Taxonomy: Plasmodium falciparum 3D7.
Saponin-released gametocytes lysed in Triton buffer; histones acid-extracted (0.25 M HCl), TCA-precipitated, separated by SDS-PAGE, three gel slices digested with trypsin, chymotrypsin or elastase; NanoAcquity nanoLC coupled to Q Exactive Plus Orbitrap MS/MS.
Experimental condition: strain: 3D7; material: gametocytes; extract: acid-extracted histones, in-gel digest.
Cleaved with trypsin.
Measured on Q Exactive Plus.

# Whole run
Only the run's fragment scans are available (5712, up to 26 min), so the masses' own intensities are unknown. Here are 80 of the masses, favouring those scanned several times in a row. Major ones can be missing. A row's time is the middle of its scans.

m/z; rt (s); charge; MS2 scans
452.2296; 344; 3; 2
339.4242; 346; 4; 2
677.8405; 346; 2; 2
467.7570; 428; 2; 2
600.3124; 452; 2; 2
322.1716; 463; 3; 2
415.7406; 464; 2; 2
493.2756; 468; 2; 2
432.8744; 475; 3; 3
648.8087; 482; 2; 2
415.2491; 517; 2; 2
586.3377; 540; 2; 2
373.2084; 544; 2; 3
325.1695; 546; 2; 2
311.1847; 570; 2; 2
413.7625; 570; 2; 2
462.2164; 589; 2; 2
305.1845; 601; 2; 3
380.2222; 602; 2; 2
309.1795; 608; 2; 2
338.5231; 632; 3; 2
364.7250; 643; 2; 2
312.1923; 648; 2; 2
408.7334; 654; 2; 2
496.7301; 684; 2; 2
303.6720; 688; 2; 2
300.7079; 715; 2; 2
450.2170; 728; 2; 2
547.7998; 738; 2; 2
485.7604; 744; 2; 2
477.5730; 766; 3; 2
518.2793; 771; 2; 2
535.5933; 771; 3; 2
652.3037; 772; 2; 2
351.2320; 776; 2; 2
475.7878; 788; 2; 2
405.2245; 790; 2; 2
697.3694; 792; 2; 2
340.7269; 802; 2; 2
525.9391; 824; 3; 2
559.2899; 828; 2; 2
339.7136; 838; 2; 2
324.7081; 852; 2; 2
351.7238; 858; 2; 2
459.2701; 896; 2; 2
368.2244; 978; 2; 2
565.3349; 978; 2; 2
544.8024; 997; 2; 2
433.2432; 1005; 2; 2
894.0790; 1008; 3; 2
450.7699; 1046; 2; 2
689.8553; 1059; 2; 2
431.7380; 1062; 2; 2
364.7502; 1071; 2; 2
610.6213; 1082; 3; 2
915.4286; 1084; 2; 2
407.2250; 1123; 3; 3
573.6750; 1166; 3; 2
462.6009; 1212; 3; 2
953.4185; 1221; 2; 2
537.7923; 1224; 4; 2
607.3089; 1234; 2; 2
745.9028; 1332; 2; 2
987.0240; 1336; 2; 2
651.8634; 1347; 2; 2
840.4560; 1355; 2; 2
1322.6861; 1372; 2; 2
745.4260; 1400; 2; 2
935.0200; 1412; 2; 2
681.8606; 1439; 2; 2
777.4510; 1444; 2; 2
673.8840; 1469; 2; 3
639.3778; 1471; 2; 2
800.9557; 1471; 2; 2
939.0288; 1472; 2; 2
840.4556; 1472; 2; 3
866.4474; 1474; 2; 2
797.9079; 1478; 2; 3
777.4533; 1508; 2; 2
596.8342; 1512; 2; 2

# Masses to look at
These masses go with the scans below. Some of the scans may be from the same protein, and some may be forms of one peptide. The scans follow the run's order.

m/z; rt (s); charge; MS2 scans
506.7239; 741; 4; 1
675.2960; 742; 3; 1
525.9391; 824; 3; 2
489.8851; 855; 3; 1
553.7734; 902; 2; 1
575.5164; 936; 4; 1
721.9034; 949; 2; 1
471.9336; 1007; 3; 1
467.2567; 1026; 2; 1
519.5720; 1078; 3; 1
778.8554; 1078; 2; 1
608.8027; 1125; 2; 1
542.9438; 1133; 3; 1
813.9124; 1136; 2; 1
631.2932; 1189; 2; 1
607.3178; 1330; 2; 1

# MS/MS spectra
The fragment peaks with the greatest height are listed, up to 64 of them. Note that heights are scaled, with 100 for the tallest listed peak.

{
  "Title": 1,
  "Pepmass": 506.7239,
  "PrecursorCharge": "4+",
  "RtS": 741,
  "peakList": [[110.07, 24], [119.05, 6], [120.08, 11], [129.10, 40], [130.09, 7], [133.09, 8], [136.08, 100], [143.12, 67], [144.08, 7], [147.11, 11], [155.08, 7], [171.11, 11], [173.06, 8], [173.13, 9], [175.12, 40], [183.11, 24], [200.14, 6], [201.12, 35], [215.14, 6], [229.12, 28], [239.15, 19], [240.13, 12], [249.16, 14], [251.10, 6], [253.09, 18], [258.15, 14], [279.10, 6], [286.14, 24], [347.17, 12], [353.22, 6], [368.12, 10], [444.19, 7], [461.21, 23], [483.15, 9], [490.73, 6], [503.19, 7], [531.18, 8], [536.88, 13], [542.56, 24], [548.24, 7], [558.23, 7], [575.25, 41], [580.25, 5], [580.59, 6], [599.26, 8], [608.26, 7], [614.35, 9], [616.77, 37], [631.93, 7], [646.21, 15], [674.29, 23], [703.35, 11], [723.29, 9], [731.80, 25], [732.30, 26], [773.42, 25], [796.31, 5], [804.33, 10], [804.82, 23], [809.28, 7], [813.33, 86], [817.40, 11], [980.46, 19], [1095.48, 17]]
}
What each peak is:
m/z 175.12: y1
m/z 347.17: y3
m/z 461.21: y4
m/z 575.25: y5
m/z 703.35: y6
m/z 817.40: y7
m/z 980.46: y8
m/z 490.73: y8++
m/z 1095.48: y9
m/z 548.24: y9++
m/z 616.77: y10++
m/z 674.29: y11++
m/z 731.80: y12++
m/z 813.33: y13++
m/z 542.56: y13+++
m/z 580.25: y14+++
m/z 599.26: y15+++
m/z 229.12: b2
m/z 286.14: b3
m/z 444.19: y4-NH3
m/z 558.23: y5-NH3
m/z 608.26: y10-NH3++
m/z 723.29: y12-NH3++
m/z 804.33: y13-H2O++
m/z 804.82: y13-NH3++
m/z 201.12: a2
m/z 258.15: a3
m/z 143.12: int(GI-CO)
m/z 171.11: int(GI)
m/z 173.06: int(DG)
m/z 251.10: int(YD-CO)
m/z 253.09: int(DH)
m/z 279.10: int(YD)
m/z 368.12: int(DDH)
m/z 483.15: int(DDHD)
m/z 531.18: int(YDDH)
m/z 110.07: imm(H)
m/z 136.08: imm(Y)
m/z 580.59: y14+++ iso1
m/z 732.30: y12++ iso1
Candidate: IDGIYDDHDYNKNNGDR
Match probability: 99%
Protein: Alkaline phosphatase, putative (PF3D7_0912400, Q8I328)

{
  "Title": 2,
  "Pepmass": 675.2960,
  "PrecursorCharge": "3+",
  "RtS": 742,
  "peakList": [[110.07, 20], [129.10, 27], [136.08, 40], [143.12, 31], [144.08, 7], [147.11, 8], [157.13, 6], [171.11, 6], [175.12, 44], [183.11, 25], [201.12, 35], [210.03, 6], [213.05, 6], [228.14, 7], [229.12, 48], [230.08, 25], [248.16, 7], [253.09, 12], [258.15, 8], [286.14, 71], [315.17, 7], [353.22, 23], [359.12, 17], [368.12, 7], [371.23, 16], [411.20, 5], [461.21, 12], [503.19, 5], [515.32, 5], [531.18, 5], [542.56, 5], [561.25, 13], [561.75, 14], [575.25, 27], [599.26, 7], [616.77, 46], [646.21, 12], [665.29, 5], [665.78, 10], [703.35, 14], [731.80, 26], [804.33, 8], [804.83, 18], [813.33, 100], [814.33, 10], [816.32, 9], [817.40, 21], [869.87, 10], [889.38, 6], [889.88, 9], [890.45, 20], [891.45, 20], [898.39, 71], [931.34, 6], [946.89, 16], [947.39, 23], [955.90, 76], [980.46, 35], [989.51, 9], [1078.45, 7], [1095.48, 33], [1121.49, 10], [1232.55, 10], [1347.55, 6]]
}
The same neutral mass as scan 1, at another charge and at about the same time. Shared peaks include that scan's y6, y7, y8, y9, y10++, y12++, y13++ and y15+++.
What each peak is:
m/z 175.12: y1
m/z 461.21: y4
m/z 575.25: y5
m/z 703.35: y6
m/z 817.40: y7
m/z 980.46: y8
m/z 1095.48: y9
m/z 1232.55: y10
m/z 616.77: y10++
m/z 731.80: y12++
m/z 813.33: y13++
m/z 869.87: y14++
m/z 898.39: y15++
m/z 599.26: y15+++
m/z 955.90: y16++
m/z 229.12: b2
m/z 286.14: b3
m/z 1078.45: y9-NH3
m/z 665.78: y11-NH3++
m/z 804.33: y13-H2O++
m/z 804.83: y13-NH3++
m/z 889.38: y15-H2O++
m/z 889.88: y15-NH3++
m/z 946.89: y16-H2O++
m/z 947.39: y16-NH3++
m/z 201.12: a2
m/z 258.15: a3
m/z 143.12: int(GI-CO)
m/z 171.11: int(GI)
m/z 253.09: int(DH)
m/z 368.12: int(DDH)
m/z 531.18: int(YDDH)
m/z 110.07: imm(H)
m/z 136.08: imm(Y)
Candidate: IDGIYDDHDYNKNNGDR
Match probability: 99%
Protein: Alkaline phosphatase, putative (PF3D7_0912400, Q8I328)

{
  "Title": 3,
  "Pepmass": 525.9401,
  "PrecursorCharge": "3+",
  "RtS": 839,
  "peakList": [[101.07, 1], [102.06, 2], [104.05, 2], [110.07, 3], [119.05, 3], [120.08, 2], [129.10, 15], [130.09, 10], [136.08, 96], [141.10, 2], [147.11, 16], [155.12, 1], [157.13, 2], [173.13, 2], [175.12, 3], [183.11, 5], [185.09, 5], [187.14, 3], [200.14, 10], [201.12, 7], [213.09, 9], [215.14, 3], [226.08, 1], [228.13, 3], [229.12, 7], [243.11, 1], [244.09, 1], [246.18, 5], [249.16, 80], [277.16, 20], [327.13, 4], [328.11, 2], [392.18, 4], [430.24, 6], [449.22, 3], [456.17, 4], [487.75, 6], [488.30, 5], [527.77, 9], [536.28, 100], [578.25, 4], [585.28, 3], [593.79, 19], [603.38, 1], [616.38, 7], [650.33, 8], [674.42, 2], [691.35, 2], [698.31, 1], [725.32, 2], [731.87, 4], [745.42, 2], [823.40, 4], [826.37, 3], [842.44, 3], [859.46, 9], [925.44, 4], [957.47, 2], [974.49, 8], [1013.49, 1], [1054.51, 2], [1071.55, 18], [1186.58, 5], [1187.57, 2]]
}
What each peak is:
m/z 147.11: y1
m/z 246.18: y2
m/z 616.38: y5
m/z 745.42: y6
m/z 859.46: y7
m/z 430.24: y7++
m/z 974.49: y8
m/z 487.75: y8++
m/z 1071.55: y9
m/z 536.28: y9++
m/z 1186.58: y10
m/z 593.79: y10++
m/z 650.33: y11++
m/z 731.87: y12++
m/z 277.16: b2
m/z 129.10: y1-H2O
m/z 130.09: y1-NH3
m/z 842.44: y7-NH3
m/z 957.47: y8-NH3
m/z 527.77: y9-NH3++
m/z 585.28: y10-NH3++
m/z 249.16: a2
m/z 185.09: int(DP-CO)
m/z 200.14: int(QV-CO)
m/z 201.12: int(ID-CO)
m/z 213.09: int(DP)
m/z 226.08: int(NE-H2O)
m/z 228.13: int(QV)
m/z 229.12: int(ID)
m/z 243.11: int(NQ)
m/z 244.09: int(NE)
m/z 327.13: int(PDN)
m/z 328.11: int(DPD)
m/z 392.18: int(YID)
m/z 456.17: int(PDNE)
m/z 698.31: int(PDNEKN)
m/z 101.07: imm(Q)
m/z 102.06: imm(E)
m/z 136.08: imm(Y)
Candidate: LYIDPDNEKNQVK
Match probability: 99%
Protein: Alkaline phosphatase, putative (PF3D7_0912400, Q8I328)

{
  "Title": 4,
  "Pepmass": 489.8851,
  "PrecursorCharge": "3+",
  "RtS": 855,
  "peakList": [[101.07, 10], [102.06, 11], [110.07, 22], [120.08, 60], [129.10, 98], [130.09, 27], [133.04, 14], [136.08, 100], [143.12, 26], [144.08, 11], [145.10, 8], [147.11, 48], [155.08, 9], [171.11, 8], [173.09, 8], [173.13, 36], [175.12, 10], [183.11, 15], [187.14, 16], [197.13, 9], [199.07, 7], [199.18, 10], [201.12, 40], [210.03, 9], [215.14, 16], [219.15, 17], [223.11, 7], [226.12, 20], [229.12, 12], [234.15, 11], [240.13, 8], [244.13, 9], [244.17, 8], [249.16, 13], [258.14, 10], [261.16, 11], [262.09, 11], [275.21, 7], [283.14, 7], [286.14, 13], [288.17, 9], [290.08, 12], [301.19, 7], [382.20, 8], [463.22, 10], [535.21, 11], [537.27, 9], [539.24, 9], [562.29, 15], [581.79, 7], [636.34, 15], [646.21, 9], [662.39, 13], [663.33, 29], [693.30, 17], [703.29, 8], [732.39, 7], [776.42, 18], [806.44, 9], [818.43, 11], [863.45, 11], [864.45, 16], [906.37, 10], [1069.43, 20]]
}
Against scan 2, the neutral mass is about 556.23 Da lighter. Shared peaks include that scan's b2 and b3. Shifted by that mass, divided by the ion's charge: scan 2's y6 to 147.11 (y1 here), y7 to 261.16 (y2 here), y9 to 539.24 (y4 here), y13++ to 535.21 (y8++ here).
What each peak is:
m/z 147.11: y1
m/z 261.16: y2
m/z 539.24: y4
m/z 906.37: y7
m/z 1069.43: y8
m/z 535.21: y8++
m/z 229.12: b2
m/z 286.14: b3
m/z 562.29: b5
m/z 129.10: y1-H2O
m/z 130.09: y1-NH3
m/z 244.13: y2-NH3
m/z 201.12: a2
m/z 258.14: a3
m/z 110.07: imm(H)
m/z 136.08: imm(Y)
Candidate: IDGIYDDHDYNK
Match probability: 99%
Protein: Alkaline phosphatase, putative (PF3D7_0912400, Q8I328)

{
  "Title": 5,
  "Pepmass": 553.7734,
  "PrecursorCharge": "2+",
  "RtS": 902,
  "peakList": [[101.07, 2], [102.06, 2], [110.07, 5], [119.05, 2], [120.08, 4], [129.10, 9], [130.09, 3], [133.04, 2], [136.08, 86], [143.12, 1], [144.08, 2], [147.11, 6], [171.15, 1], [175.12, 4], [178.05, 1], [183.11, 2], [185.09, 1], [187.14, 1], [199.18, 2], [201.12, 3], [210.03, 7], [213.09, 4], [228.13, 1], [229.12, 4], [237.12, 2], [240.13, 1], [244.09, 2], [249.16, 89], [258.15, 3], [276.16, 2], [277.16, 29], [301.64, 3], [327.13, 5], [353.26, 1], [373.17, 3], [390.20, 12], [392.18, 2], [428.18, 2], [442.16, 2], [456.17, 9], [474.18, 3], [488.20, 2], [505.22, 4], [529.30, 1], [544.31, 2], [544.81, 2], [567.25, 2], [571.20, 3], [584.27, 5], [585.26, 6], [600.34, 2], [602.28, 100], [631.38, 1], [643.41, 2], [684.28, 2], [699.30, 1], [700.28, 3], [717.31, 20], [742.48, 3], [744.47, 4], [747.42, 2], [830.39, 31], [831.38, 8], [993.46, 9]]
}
Compared with scan 3, the neutral mass is about 469.27 Da lighter. The peaks in common include that scan's b2 and y1. Shifted by that mass, divided by the ion's charge: that scan's y6 to 276.16 (y2 here), y7 to 390.20 (y3 here), y8 to 505.22 (y4 here), y9 to 602.28 (y5 here), y9++ to 301.64 (y5++ here).
What each peak is:
m/z 147.11: y1
m/z 276.16: y2
m/z 390.20: y3
m/z 505.22: y4
m/z 602.28: y5
m/z 301.64: y5++
m/z 717.31: y6
m/z 830.39: y7
m/z 993.46: y8
m/z 277.16: b2
m/z 129.10: y1-H2O
m/z 130.09: y1-NH3
m/z 258.15: y2-H2O
m/z 373.17: y3-NH3
m/z 488.20: y4-NH3
m/z 584.27: y5-H2O
m/z 585.26: y5-NH3
m/z 700.28: y6-NH3
m/z 249.16: a2
m/z 185.09: int(DP-CO)
m/z 201.12: int(ID-CO)
m/z 213.09: int(DP)
m/z 229.12: int(ID)
m/z 244.09: int(NE)
m/z 327.13: int(PDN)
m/z 392.18: int(YID)
m/z 442.16: int(DPDN)
m/z 456.17: int(PDNE)
m/z 102.06: imm(E)
m/z 136.08: imm(Y)
Candidate: LYIDPDNEK
Match probability: 99%
Protein: Alkaline phosphatase, putative (PF3D7_0912400, Q8I328)

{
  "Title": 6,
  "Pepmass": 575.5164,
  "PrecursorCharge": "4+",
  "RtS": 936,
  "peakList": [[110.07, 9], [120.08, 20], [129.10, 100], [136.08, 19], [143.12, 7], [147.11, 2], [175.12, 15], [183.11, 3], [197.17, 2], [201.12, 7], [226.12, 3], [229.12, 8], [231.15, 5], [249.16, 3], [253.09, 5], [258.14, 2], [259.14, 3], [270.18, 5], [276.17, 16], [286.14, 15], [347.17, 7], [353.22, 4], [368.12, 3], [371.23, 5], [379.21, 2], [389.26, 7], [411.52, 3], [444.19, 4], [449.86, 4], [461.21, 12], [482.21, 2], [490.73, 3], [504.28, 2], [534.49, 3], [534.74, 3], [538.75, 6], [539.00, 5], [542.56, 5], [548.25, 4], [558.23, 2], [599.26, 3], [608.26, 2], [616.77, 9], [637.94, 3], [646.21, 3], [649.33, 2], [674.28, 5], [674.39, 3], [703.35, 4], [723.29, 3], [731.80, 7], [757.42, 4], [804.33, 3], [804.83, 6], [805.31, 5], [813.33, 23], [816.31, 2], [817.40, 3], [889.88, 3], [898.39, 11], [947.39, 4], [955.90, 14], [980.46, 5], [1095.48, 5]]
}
Against scan 1, this peptide measures about 275.17 Da heavier. Shared peaks include scan 1's y9, y9++, y10++, y11++, y12++, y13++, y13+++ and y15+++. Moved by the same mass: that scan's b2 to 504.28 (b4 here).
What each peak is:
m/z 175.12: y1
m/z 347.17: y3
m/z 461.21: y4
m/z 703.35: y6
m/z 980.46: y8
m/z 490.73: y8++
m/z 1095.48: y9
m/z 548.25: y9++
m/z 616.77: y10++
m/z 411.52: y10+++
m/z 674.28: y11++
m/z 449.86: y11+++
m/z 731.80: y12++
m/z 813.33: y13++
m/z 542.56: y13+++
m/z 898.39: y15++
m/z 599.26: y15+++
m/z 955.90: y16++
m/z 538.75: y18++++
m/z 276.17: b2
m/z 389.26: b3
m/z 504.28: b4
m/z 674.39: b6
m/z 444.19: y4-NH3
m/z 558.23: y5-NH3
m/z 608.26: y10-NH3++
m/z 723.29: y12-NH3++
m/z 804.33: y13-H2O++
m/z 804.83: y13-NH3++
m/z 889.88: y15-NH3++
m/z 947.39: y16-NH3++
m/z 259.14: b2-NH3
m/z 201.12: int(ID-CO)
m/z 229.12: int(ID)
m/z 253.09: int(DH)
m/z 286.14: int(IDG)
m/z 368.12: int(DDH)
m/z 110.07: imm(H)
m/z 120.08: imm(F)
m/z 136.08: imm(Y)
m/z 539.00: y18++++ iso1
Candidate: FKIDGIYDDHDYNKNNGDR
Match probability: 99%
Protein: Alkaline phosphatase, putative (PF3D7_0912400, Q8I328)

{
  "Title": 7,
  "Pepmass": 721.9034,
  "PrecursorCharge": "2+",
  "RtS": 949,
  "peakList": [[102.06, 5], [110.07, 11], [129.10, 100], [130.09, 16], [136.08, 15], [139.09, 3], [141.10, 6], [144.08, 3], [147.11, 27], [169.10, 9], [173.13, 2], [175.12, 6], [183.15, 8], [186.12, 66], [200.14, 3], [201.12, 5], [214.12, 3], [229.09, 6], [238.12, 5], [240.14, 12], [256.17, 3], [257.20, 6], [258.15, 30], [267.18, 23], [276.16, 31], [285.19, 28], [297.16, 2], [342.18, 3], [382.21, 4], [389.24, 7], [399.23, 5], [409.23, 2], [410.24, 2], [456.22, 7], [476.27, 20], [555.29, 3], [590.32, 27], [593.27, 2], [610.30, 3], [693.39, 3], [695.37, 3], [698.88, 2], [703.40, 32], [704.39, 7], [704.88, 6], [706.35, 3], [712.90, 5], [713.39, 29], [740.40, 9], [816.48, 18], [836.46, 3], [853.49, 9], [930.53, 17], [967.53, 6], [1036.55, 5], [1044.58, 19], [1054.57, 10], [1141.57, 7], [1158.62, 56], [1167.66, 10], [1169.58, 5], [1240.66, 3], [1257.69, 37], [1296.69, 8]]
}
What each peak is:
m/z 147.11: y1
m/z 276.16: y2
m/z 389.24: y3
m/z 476.27: y4
m/z 590.32: y5
m/z 703.40: y6
m/z 816.48: y7
m/z 930.53: y8
m/z 1044.58: y9
m/z 1158.62: y10
m/z 1257.69: y11
m/z 693.39: y12++
m/z 186.12: b2
m/z 285.19: b3
m/z 399.23: b4
m/z 740.40: b7
m/z 853.49: b8
m/z 967.53: b9
m/z 1054.57: b10
m/z 1167.66: b11
m/z 1296.69: b12
m/z 129.10: y1-H2O
m/z 130.09: y1-NH3
m/z 258.15: y2-H2O
m/z 1141.57: y10-NH3
m/z 1240.66: y11-NH3
m/z 169.10: b2-NH3
m/z 267.18: b3-H2O
m/z 382.21: b4-NH3
m/z 610.30: b6-NH3
m/z 836.46: b8-NH3
m/z 1036.55: b10-H2O
m/z 257.20: a3
m/z 712.90: precursor-H2O++
m/z 713.39: precursor-NH3++
m/z 173.13: int(SI-CO)
m/z 201.12: int(SI)
m/z 214.12: int(VN)
m/z 229.09: int(NN)
m/z 342.18: int(NNL)
m/z 456.22: int(NNNL)
m/z 102.06: imm(E)
Candidate: GKVNNNLLNSIEK
Match probability: 99%
Protein: Alkaline phosphatase, putative (PF3D7_0912400, Q8I328)

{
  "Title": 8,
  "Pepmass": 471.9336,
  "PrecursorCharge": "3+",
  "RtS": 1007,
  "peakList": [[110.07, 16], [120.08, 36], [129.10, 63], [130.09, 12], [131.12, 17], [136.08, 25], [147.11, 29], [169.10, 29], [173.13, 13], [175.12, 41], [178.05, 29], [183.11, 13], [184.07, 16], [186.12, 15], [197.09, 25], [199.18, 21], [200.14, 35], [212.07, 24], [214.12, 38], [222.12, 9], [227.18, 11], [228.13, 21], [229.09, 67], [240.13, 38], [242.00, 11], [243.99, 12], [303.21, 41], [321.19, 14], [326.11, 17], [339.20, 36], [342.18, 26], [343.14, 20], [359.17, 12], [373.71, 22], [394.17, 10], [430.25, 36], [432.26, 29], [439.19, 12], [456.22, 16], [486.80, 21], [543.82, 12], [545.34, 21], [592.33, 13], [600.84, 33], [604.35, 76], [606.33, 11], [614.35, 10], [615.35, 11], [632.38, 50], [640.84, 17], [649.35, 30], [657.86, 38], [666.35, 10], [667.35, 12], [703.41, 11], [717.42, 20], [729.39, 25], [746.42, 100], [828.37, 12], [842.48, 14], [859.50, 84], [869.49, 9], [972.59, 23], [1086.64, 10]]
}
What each peak is:
m/z 175.12: y1
m/z 303.21: y2
m/z 432.26: y3
m/z 545.34: y4
m/z 632.38: y5
m/z 746.42: y6
m/z 373.71: y6++
m/z 859.50: y7
m/z 430.25: y7++
m/z 972.59: y8
m/z 486.80: y8++
m/z 1086.64: y9
m/z 543.82: y9++
m/z 600.84: y10++
m/z 657.86: y11++
m/z 214.12: b2
m/z 615.35: y5-NH3
m/z 729.39: y6-NH3
m/z 842.48: y7-NH3
m/z 592.33: y10-NH3++
m/z 649.35: y11-NH3++
m/z 197.09: b2-NH3
m/z 186.12: a2
m/z 199.18: int(LL-CO)
m/z 200.14: int(NL-CO)
m/z 227.18: int(LL)
m/z 228.13: int(NL)
m/z 229.09: int(NN)
m/z 342.18: int(NNL)
m/z 343.14: int(NNN)
m/z 456.22: int(NNNL)
Candidate: VNNNLLNSIEKR
Match probability: 99%
Protein: Alkaline phosphatase, putative (PF3D7_0912400, Q8I328)

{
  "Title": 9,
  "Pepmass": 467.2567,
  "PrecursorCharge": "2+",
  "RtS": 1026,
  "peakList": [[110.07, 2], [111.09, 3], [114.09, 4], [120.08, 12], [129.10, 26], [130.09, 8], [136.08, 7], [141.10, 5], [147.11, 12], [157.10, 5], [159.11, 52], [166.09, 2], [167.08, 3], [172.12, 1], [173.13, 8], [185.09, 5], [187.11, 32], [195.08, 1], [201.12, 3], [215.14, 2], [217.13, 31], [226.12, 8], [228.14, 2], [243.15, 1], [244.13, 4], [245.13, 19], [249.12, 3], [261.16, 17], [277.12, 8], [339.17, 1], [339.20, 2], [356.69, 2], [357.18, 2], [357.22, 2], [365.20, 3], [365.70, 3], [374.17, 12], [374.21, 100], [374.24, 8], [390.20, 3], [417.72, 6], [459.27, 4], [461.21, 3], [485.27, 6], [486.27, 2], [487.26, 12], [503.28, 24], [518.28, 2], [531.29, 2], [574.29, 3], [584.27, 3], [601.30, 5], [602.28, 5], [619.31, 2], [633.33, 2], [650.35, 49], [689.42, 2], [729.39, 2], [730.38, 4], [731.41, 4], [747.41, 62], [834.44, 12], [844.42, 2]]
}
What each peak is:
m/z 147.11: y1
m/z 261.16: y2
m/z 374.24: y3
m/z 503.28: y4
m/z 650.35: y5
m/z 747.41: y6
m/z 374.21: y6++
m/z 834.44: y7
m/z 417.72: y7++
m/z 187.11: b2
m/z 129.10: y1-H2O
m/z 130.09: y1-NH3
m/z 243.15: y2-H2O
m/z 244.13: y2-NH3
m/z 357.22: y3-NH3
m/z 485.27: y4-H2O
m/z 729.39: y6-H2O
m/z 730.38: y6-NH3
m/z 365.20: y6-H2O++
m/z 365.70: y6-NH3++
m/z 159.11: a2
m/z 157.10: int(SP-CO)
m/z 167.08: int(SP-H2O)
m/z 185.09: int(SP)
m/z 217.13: int(PF-CO)
m/z 228.14: int(LN)
m/z 245.13: int(PF)
m/z 249.12: int(FE-CO)
m/z 277.12: int(FE)
m/z 339.17: int(ELN-H2O)
m/z 357.18: int(ELN)
m/z 374.17: int(PFE)
m/z 390.20: int(FEL)
m/z 461.21: int(SPFE)
m/z 487.26: int(PFEL)
m/z 601.30: int(PFELN)
m/z 120.08: imm(F)
Candidate: VSPFELNK
Match probability: 99%
Protein: Alkaline phosphatase, putative (PF3D7_0912400, Q8I328)

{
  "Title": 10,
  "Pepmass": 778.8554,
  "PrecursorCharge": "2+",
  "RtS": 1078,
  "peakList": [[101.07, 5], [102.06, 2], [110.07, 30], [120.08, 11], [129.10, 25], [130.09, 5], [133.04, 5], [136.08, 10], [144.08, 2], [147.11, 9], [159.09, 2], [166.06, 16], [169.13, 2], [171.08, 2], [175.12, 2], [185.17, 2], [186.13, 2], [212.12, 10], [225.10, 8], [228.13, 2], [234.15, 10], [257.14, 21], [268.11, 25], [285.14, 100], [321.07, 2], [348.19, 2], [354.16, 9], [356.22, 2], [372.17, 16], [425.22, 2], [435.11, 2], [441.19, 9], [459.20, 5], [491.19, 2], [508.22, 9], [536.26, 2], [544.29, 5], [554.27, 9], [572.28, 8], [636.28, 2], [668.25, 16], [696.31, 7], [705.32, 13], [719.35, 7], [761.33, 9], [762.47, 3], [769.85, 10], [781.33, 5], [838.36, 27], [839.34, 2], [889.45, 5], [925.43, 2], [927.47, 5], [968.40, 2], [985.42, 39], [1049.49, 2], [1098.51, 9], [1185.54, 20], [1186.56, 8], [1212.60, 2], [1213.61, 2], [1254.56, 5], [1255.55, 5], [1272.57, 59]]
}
What each peak is:
m/z 147.11: y1
m/z 234.15: y2
m/z 348.19: y3
m/z 508.22: y4
m/z 668.25: y5
m/z 781.33: y6
m/z 838.36: y7
m/z 985.42: y8
m/z 1098.51: y9
m/z 1185.54: y10
m/z 1272.57: y11
m/z 705.32: y12++
m/z 285.14: b2
m/z 372.17: b3
m/z 459.20: b4
m/z 572.28: b5
m/z 719.35: b6
m/z 889.45: b8
m/z 1049.49: b9
m/z 129.10: y1-H2O
m/z 130.09: y1-NH3
m/z 491.19: y4-NH3
m/z 968.40: y8-NH3
m/z 1254.56: y11-H2O
m/z 1255.55: y11-NH3
m/z 696.31: y12-H2O++
m/z 354.16: b3-H2O
m/z 441.19: b4-H2O
m/z 554.27: b5-H2O
m/z 257.14: a2
m/z 544.29: a5
m/z 769.85: precursor-H2O++
m/z 225.10: int(HS)
m/z 321.07: int(C(+57.02)C(+57.02))
m/z 425.22: int(HSSI)
m/z 435.11: int(C(+57.02)C(+57.02)N)
m/z 110.07: imm(H)
m/z 120.08: imm(F)
m/z 133.04: imm(C(cam))
Candidate: FHSSIFGLC(+57.02)C(+57.02)NSK
Match probability: 99%
Protein: Alkaline phosphatase, putative (PF3D7_0912400, Q8I328)

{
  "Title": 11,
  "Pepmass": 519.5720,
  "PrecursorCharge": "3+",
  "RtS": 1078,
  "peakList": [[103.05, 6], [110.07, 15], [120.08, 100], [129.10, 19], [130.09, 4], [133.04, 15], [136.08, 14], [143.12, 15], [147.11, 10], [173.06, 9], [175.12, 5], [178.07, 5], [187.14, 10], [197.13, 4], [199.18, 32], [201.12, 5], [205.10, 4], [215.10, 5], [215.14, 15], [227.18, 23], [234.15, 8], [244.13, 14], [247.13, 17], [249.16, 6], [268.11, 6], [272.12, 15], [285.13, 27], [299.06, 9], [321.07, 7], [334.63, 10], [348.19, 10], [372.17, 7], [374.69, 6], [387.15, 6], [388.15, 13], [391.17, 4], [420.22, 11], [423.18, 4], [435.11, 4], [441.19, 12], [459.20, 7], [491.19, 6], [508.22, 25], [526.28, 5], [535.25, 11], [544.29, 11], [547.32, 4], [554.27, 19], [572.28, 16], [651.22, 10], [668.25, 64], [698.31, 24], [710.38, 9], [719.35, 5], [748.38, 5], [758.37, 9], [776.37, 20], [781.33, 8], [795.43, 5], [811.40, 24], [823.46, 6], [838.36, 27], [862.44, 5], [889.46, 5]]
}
The same neutral mass as scan 10, at another charge and at about the same time. The peaks in common include scan 10's b8, y1, y2, y3, y4, y5, y6 and y7.
What each peak is:
m/z 147.11: y1
m/z 234.15: y2
m/z 348.19: y3
m/z 508.22: y4
m/z 668.25: y5
m/z 334.63: y5++
m/z 781.33: y6
m/z 391.17: y6++
m/z 838.36: y7
m/z 285.13: b2
m/z 372.17: b3
m/z 459.20: b4
m/z 572.28: b5
m/z 719.35: b6
m/z 776.37: b7
m/z 889.46: b8
m/z 129.10: y1-H2O
m/z 130.09: y1-NH3
m/z 491.19: y4-NH3
m/z 651.22: y5-NH3
m/z 441.19: b4-H2O
m/z 554.27: b5-H2O
m/z 758.37: b7-H2O
m/z 544.29: a5
m/z 748.38: a7
m/z 201.12: int(SI)
m/z 205.10: int(FG)
m/z 321.07: int(C(+57.02)C(+57.02))
m/z 435.11: int(C(+57.02)C(+57.02)N)
m/z 110.07: imm(H)
m/z 120.08: imm(F)
m/z 133.04: imm(C(cam))
Candidate: FHSSIFGLC(+57.02)C(+57.02)NSK
Match probability: 99%
Protein: Alkaline phosphatase, putative (PF3D7_0912400, Q8I328)

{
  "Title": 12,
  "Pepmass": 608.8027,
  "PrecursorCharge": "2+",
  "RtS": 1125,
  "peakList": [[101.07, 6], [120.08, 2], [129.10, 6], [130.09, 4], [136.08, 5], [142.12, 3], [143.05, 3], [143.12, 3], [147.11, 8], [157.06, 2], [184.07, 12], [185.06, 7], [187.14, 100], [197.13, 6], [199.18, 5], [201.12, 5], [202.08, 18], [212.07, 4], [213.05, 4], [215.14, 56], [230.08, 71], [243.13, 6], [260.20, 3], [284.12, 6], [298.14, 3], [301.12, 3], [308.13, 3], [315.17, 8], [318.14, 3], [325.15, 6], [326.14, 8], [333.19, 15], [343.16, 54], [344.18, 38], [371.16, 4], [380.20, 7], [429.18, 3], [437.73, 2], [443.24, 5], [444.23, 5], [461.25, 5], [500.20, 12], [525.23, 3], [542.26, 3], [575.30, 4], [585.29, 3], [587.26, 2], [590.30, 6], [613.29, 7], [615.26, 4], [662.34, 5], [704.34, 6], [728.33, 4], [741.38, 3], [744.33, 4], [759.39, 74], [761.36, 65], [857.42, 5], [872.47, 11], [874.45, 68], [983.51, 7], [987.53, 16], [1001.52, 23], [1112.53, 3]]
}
What each peak is:
m/z 147.11: y1
m/z 333.19: y2
m/z 461.25: y3
m/z 590.30: y4
m/z 704.34: y5
m/z 761.36: y6
m/z 874.45: y7
m/z 437.73: y7++
m/z 987.53: y8
m/z 230.08: b2
m/z 343.16: b3
m/z 129.10: y1-H2O
m/z 130.09: y1-NH3
m/z 443.24: y3-H2O
m/z 444.23: y3-NH3
m/z 857.42: y7-NH3
m/z 212.07: b2-H2O
m/z 213.05: b2-NH3
m/z 325.15: b3-H2O
m/z 326.14: b3-NH3
m/z 202.08: a2
m/z 315.17: a3
m/z 301.12: int(GNE)
m/z 429.18: int(GNEQ)
m/z 101.07: imm(Q)
Candidate: NDILGNEQWK
Match probability: 99%
Protein: Alkaline phosphatase, putative (PF3D7_0912400, Q8I328)
Further peaks fit a co-eluting peptide: TIEIPSGEEIK/2 at m/z 608.33, with b2 215.14, y2 260.20, b3 344.18, y5 575.30, y6 662.34, y7 759.39, y8 872.47, y9 1001.52

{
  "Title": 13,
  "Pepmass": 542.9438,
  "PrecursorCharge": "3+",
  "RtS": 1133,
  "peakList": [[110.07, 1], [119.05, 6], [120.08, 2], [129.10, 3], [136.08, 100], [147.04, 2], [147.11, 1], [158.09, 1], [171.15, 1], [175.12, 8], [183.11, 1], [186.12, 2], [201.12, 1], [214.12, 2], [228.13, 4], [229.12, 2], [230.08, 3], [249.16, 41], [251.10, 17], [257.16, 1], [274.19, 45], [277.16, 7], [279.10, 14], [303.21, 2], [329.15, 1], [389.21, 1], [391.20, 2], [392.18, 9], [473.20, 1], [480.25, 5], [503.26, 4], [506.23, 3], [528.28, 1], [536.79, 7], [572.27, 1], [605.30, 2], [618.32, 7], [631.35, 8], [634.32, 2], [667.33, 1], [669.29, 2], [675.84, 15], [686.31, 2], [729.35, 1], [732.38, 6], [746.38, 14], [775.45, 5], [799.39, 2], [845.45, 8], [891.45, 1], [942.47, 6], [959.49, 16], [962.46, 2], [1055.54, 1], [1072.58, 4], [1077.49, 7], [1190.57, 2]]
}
What each peak is:
m/z 175.12: y1
m/z 274.19: y2
m/z 389.21: y3
m/z 503.26: y4
m/z 631.35: y5
m/z 746.38: y6
m/z 845.45: y7
m/z 959.49: y8
m/z 480.25: y8++
m/z 1072.58: y9
m/z 536.79: y9++
m/z 618.32: y10++
m/z 675.84: y11++
m/z 732.38: y12++
m/z 277.16: b2
m/z 392.18: b3
m/z 158.09: y1-NH3
m/z 257.16: y2-NH3
m/z 729.35: y6-NH3
m/z 942.47: y8-NH3
m/z 1055.54: y9-NH3
m/z 528.28: y9-NH3++
m/z 249.16: a2
m/z 186.12: int(NV-CO)
m/z 201.12: int(LD-CO)
m/z 214.12: int(NV)
m/z 228.13: int(LN)
m/z 229.12: int(LD)
m/z 251.10: int(DY-CO)
m/z 279.10: int(DY)
m/z 329.15: int(NVD)
m/z 391.20: int(YLN)
m/z 473.20: int(DKND)
m/z 506.23: int(DYLN)
m/z 136.08: imm(Y)
Candidate: YLDYLNVDKNDVR
Match probability: 99%
Protein: Alkaline phosphatase, putative (PF3D7_0912400, Q8I328)

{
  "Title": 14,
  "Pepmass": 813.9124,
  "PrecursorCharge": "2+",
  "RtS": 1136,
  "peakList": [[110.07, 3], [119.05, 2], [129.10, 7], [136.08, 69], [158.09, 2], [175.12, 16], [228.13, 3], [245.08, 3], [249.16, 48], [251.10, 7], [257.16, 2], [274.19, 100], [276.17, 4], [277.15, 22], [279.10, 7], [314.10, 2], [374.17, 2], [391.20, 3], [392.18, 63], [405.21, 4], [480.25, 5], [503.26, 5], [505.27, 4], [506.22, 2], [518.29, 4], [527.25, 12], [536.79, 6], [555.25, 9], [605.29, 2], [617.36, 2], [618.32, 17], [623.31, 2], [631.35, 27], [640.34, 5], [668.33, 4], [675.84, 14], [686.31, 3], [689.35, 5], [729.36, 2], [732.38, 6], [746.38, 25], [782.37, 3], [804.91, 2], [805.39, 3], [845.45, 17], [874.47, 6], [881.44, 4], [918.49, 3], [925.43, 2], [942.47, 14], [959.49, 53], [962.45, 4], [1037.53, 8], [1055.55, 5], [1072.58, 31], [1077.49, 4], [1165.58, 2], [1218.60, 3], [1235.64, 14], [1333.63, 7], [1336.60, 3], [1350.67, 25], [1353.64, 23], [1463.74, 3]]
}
The same neutral mass as scan 13, in a different charge state and at about the same time. Shared peaks include that scan's y7, y8, y8++, y9, y9++, y10++, y11++ and y12++.
What each peak is:
m/z 175.12: y1
m/z 274.19: y2
m/z 503.26: y4
m/z 631.35: y5
m/z 746.38: y6
m/z 845.45: y7
m/z 959.49: y8
m/z 480.25: y8++
m/z 1072.58: y9
m/z 536.79: y9++
m/z 1235.64: y10
m/z 618.32: y10++
m/z 1350.67: y11
m/z 675.84: y11++
m/z 1463.74: y12
m/z 732.38: y12++
m/z 277.15: b2
m/z 392.18: b3
m/z 555.25: b4
m/z 668.33: b5
m/z 782.37: b6
m/z 881.44: b7
m/z 1353.64: b11
m/z 158.09: y1-NH3
m/z 257.16: y2-NH3
m/z 729.36: y6-NH3
m/z 942.47: y8-NH3
m/z 1055.55: y9-NH3
m/z 1218.60: y10-NH3
m/z 1333.63: y11-NH3
m/z 374.17: b3-H2O
m/z 1336.60: b11-NH3
m/z 249.16: a2
m/z 527.25: a4
m/z 640.34: a5
m/z 804.91: precursor-H2O++
m/z 228.13: int(LN)
m/z 251.10: int(DY-CO)
m/z 279.10: int(DY)
m/z 391.20: int(YLN)
m/z 505.27: int(LDYL)
m/z 506.22: int(DYLN)
m/z 136.08: imm(Y)
Candidate: YLDYLNVDKNDVR
Match probability: 99%
Protein: Alkaline phosphatase, putative (PF3D7_0912400, Q8I328)

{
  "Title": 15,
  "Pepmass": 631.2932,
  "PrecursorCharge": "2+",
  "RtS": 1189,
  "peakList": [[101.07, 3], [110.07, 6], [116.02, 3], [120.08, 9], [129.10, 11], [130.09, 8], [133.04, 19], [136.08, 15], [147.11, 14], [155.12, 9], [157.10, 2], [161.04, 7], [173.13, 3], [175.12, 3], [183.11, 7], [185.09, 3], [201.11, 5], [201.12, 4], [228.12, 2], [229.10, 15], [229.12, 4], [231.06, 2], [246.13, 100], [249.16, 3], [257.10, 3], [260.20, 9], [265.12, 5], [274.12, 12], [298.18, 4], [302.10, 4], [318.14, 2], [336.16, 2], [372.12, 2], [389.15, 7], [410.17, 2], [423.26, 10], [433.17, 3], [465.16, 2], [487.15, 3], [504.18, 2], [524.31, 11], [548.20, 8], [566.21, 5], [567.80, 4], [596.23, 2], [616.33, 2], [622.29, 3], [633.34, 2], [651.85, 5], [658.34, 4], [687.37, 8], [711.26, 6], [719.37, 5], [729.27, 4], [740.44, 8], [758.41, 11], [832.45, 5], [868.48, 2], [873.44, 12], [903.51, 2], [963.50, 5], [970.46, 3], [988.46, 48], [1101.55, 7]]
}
What each peak is:
m/z 147.11: y1
m/z 260.20: y2
m/z 423.26: y3
m/z 524.31: y4
m/z 687.37: y5
m/z 758.41: y6
m/z 873.44: y7
m/z 988.46: y8
m/z 1101.55: y9
m/z 274.12: b2
m/z 389.15: b3
m/z 504.18: b4
m/z 129.10: y1-H2O
m/z 130.09: y1-NH3
m/z 970.46: y8-H2O
m/z 133.04: a1
m/z 246.13: a2
m/z 622.29: precursor-H2O++
m/z 201.12: int(LD-CO)
m/z 229.12: int(LD)
m/z 231.06: int(DD)
m/z 265.12: int(YT)
m/z 302.10: int(DDA)
m/z 318.14: int(AYT-H2O)
m/z 336.16: int(AYT)
m/z 465.16: int(DDAY)
m/z 136.08: imm(Y)
Candidate: C(+57.02)LDDAYTYIK
Match probability: 99%
Protein: Alkaline phosphatase, putative (PF3D7_0912400, Q8I328)

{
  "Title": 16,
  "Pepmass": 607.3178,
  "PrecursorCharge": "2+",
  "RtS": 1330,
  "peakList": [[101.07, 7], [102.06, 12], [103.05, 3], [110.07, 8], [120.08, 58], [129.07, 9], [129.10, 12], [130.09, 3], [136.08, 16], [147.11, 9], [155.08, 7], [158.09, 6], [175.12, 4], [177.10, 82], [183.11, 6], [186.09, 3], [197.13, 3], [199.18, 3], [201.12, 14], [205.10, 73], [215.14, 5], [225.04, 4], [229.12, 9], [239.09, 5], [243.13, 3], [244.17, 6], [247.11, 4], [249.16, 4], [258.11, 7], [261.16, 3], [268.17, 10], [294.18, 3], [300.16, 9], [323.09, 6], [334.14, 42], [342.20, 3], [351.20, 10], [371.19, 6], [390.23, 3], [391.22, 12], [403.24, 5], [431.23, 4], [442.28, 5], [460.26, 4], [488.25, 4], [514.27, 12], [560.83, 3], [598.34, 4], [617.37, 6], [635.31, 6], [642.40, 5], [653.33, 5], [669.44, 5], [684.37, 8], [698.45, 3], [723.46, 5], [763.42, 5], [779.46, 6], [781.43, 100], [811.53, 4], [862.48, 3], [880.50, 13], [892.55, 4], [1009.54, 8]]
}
What each peak is:
m/z 147.11: y1
m/z 294.18: y2
m/z 351.20: y3
m/z 514.27: y4
m/z 684.37: y6
m/z 781.43: y7
m/z 391.22: y7++
m/z 880.50: y8
m/z 1009.54: y9
m/z 205.10: b2
m/z 334.14: b3
m/z 129.10: y1-H2O
m/z 130.09: y1-NH3
m/z 177.10: a2
m/z 155.08: int(PG)
m/z 197.13: int(VP)
m/z 201.12: int(EV-CO)
m/z 229.12: int(EV)
m/z 268.17: int(PGL)
m/z 488.25: int(PGLYG)
m/z 102.06: imm(E)
m/z 120.08: imm(F)
m/z 136.08: imm(Y)
Candidate: GFEVPGLYGFK
Match probability: 99%
Protein: Succinate dehydrogenase subunit 4, putative (PF3D7_1010300, Q8IJU2)

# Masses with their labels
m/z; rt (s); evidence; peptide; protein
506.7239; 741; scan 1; IDGIYDDHDYNKNNGDR; Alkaline phosphatase, putative (Q8I328)
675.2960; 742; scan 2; IDGIYDDHDYNKNNGDR; Alkaline phosphatase, putative (Q8I328)
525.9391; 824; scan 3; LYIDPDNEKNQVK; Alkaline phosphatase, putative (Q8I328)
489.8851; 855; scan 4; IDGIYDDHDYNK; Alkaline phosphatase, putative (Q8I328)
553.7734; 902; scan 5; LYIDPDNEK; Alkaline phosphatase, putative (Q8I328)
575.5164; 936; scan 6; FKIDGIYDDHDYNKNNGDR; Alkaline phosphatase, putative (Q8I328)
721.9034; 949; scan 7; GKVNNNLLNSIEK; Alkaline phosphatase, putative (Q8I328)
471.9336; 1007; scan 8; VNNNLLNSIEKR; Alkaline phosphatase, putative (Q8I328)
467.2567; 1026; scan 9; VSPFELNK; Alkaline phosphatase, putative (Q8I328)
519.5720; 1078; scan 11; FHSSIFGLC(+57.02)C(+57.02)NSK; Alkaline phosphatase, putative (Q8I328)
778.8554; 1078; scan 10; FHSSIFGLC(+57.02)C(+57.02)NSK; Alkaline phosphatase, putative (Q8I328)
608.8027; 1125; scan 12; NDILGNEQWK; Alkaline phosphatase, putative (Q8I328)
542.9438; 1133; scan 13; YLDYLNVDKNDVR; Alkaline phosphatase, putative (Q8I328)
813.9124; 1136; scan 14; YLDYLNVDKNDVR; Alkaline phosphatase, putative (Q8I328)
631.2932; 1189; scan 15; C(+57.02)LDDAYTYIK; Alkaline phosphatase, putative (Q8I328)
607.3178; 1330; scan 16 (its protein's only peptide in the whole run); GFEVPGLYGFK; Succinate dehydrogenase subunit 4, putative (Q8IJU2) (rests on one peptide)

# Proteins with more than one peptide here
- Scans 1, 2, 3, 4, 5, 6, 7, 8, 9, 10, 11, 12, 13, 14 and 15: 12 peptides of Alkaline phosphatase, putative (PF3D7_0912400, Q8I328). These scans cover residues 43-56, 77-86, 98-116, 128-140, 151-163, 199-221 and 326-333 of its 446 residues.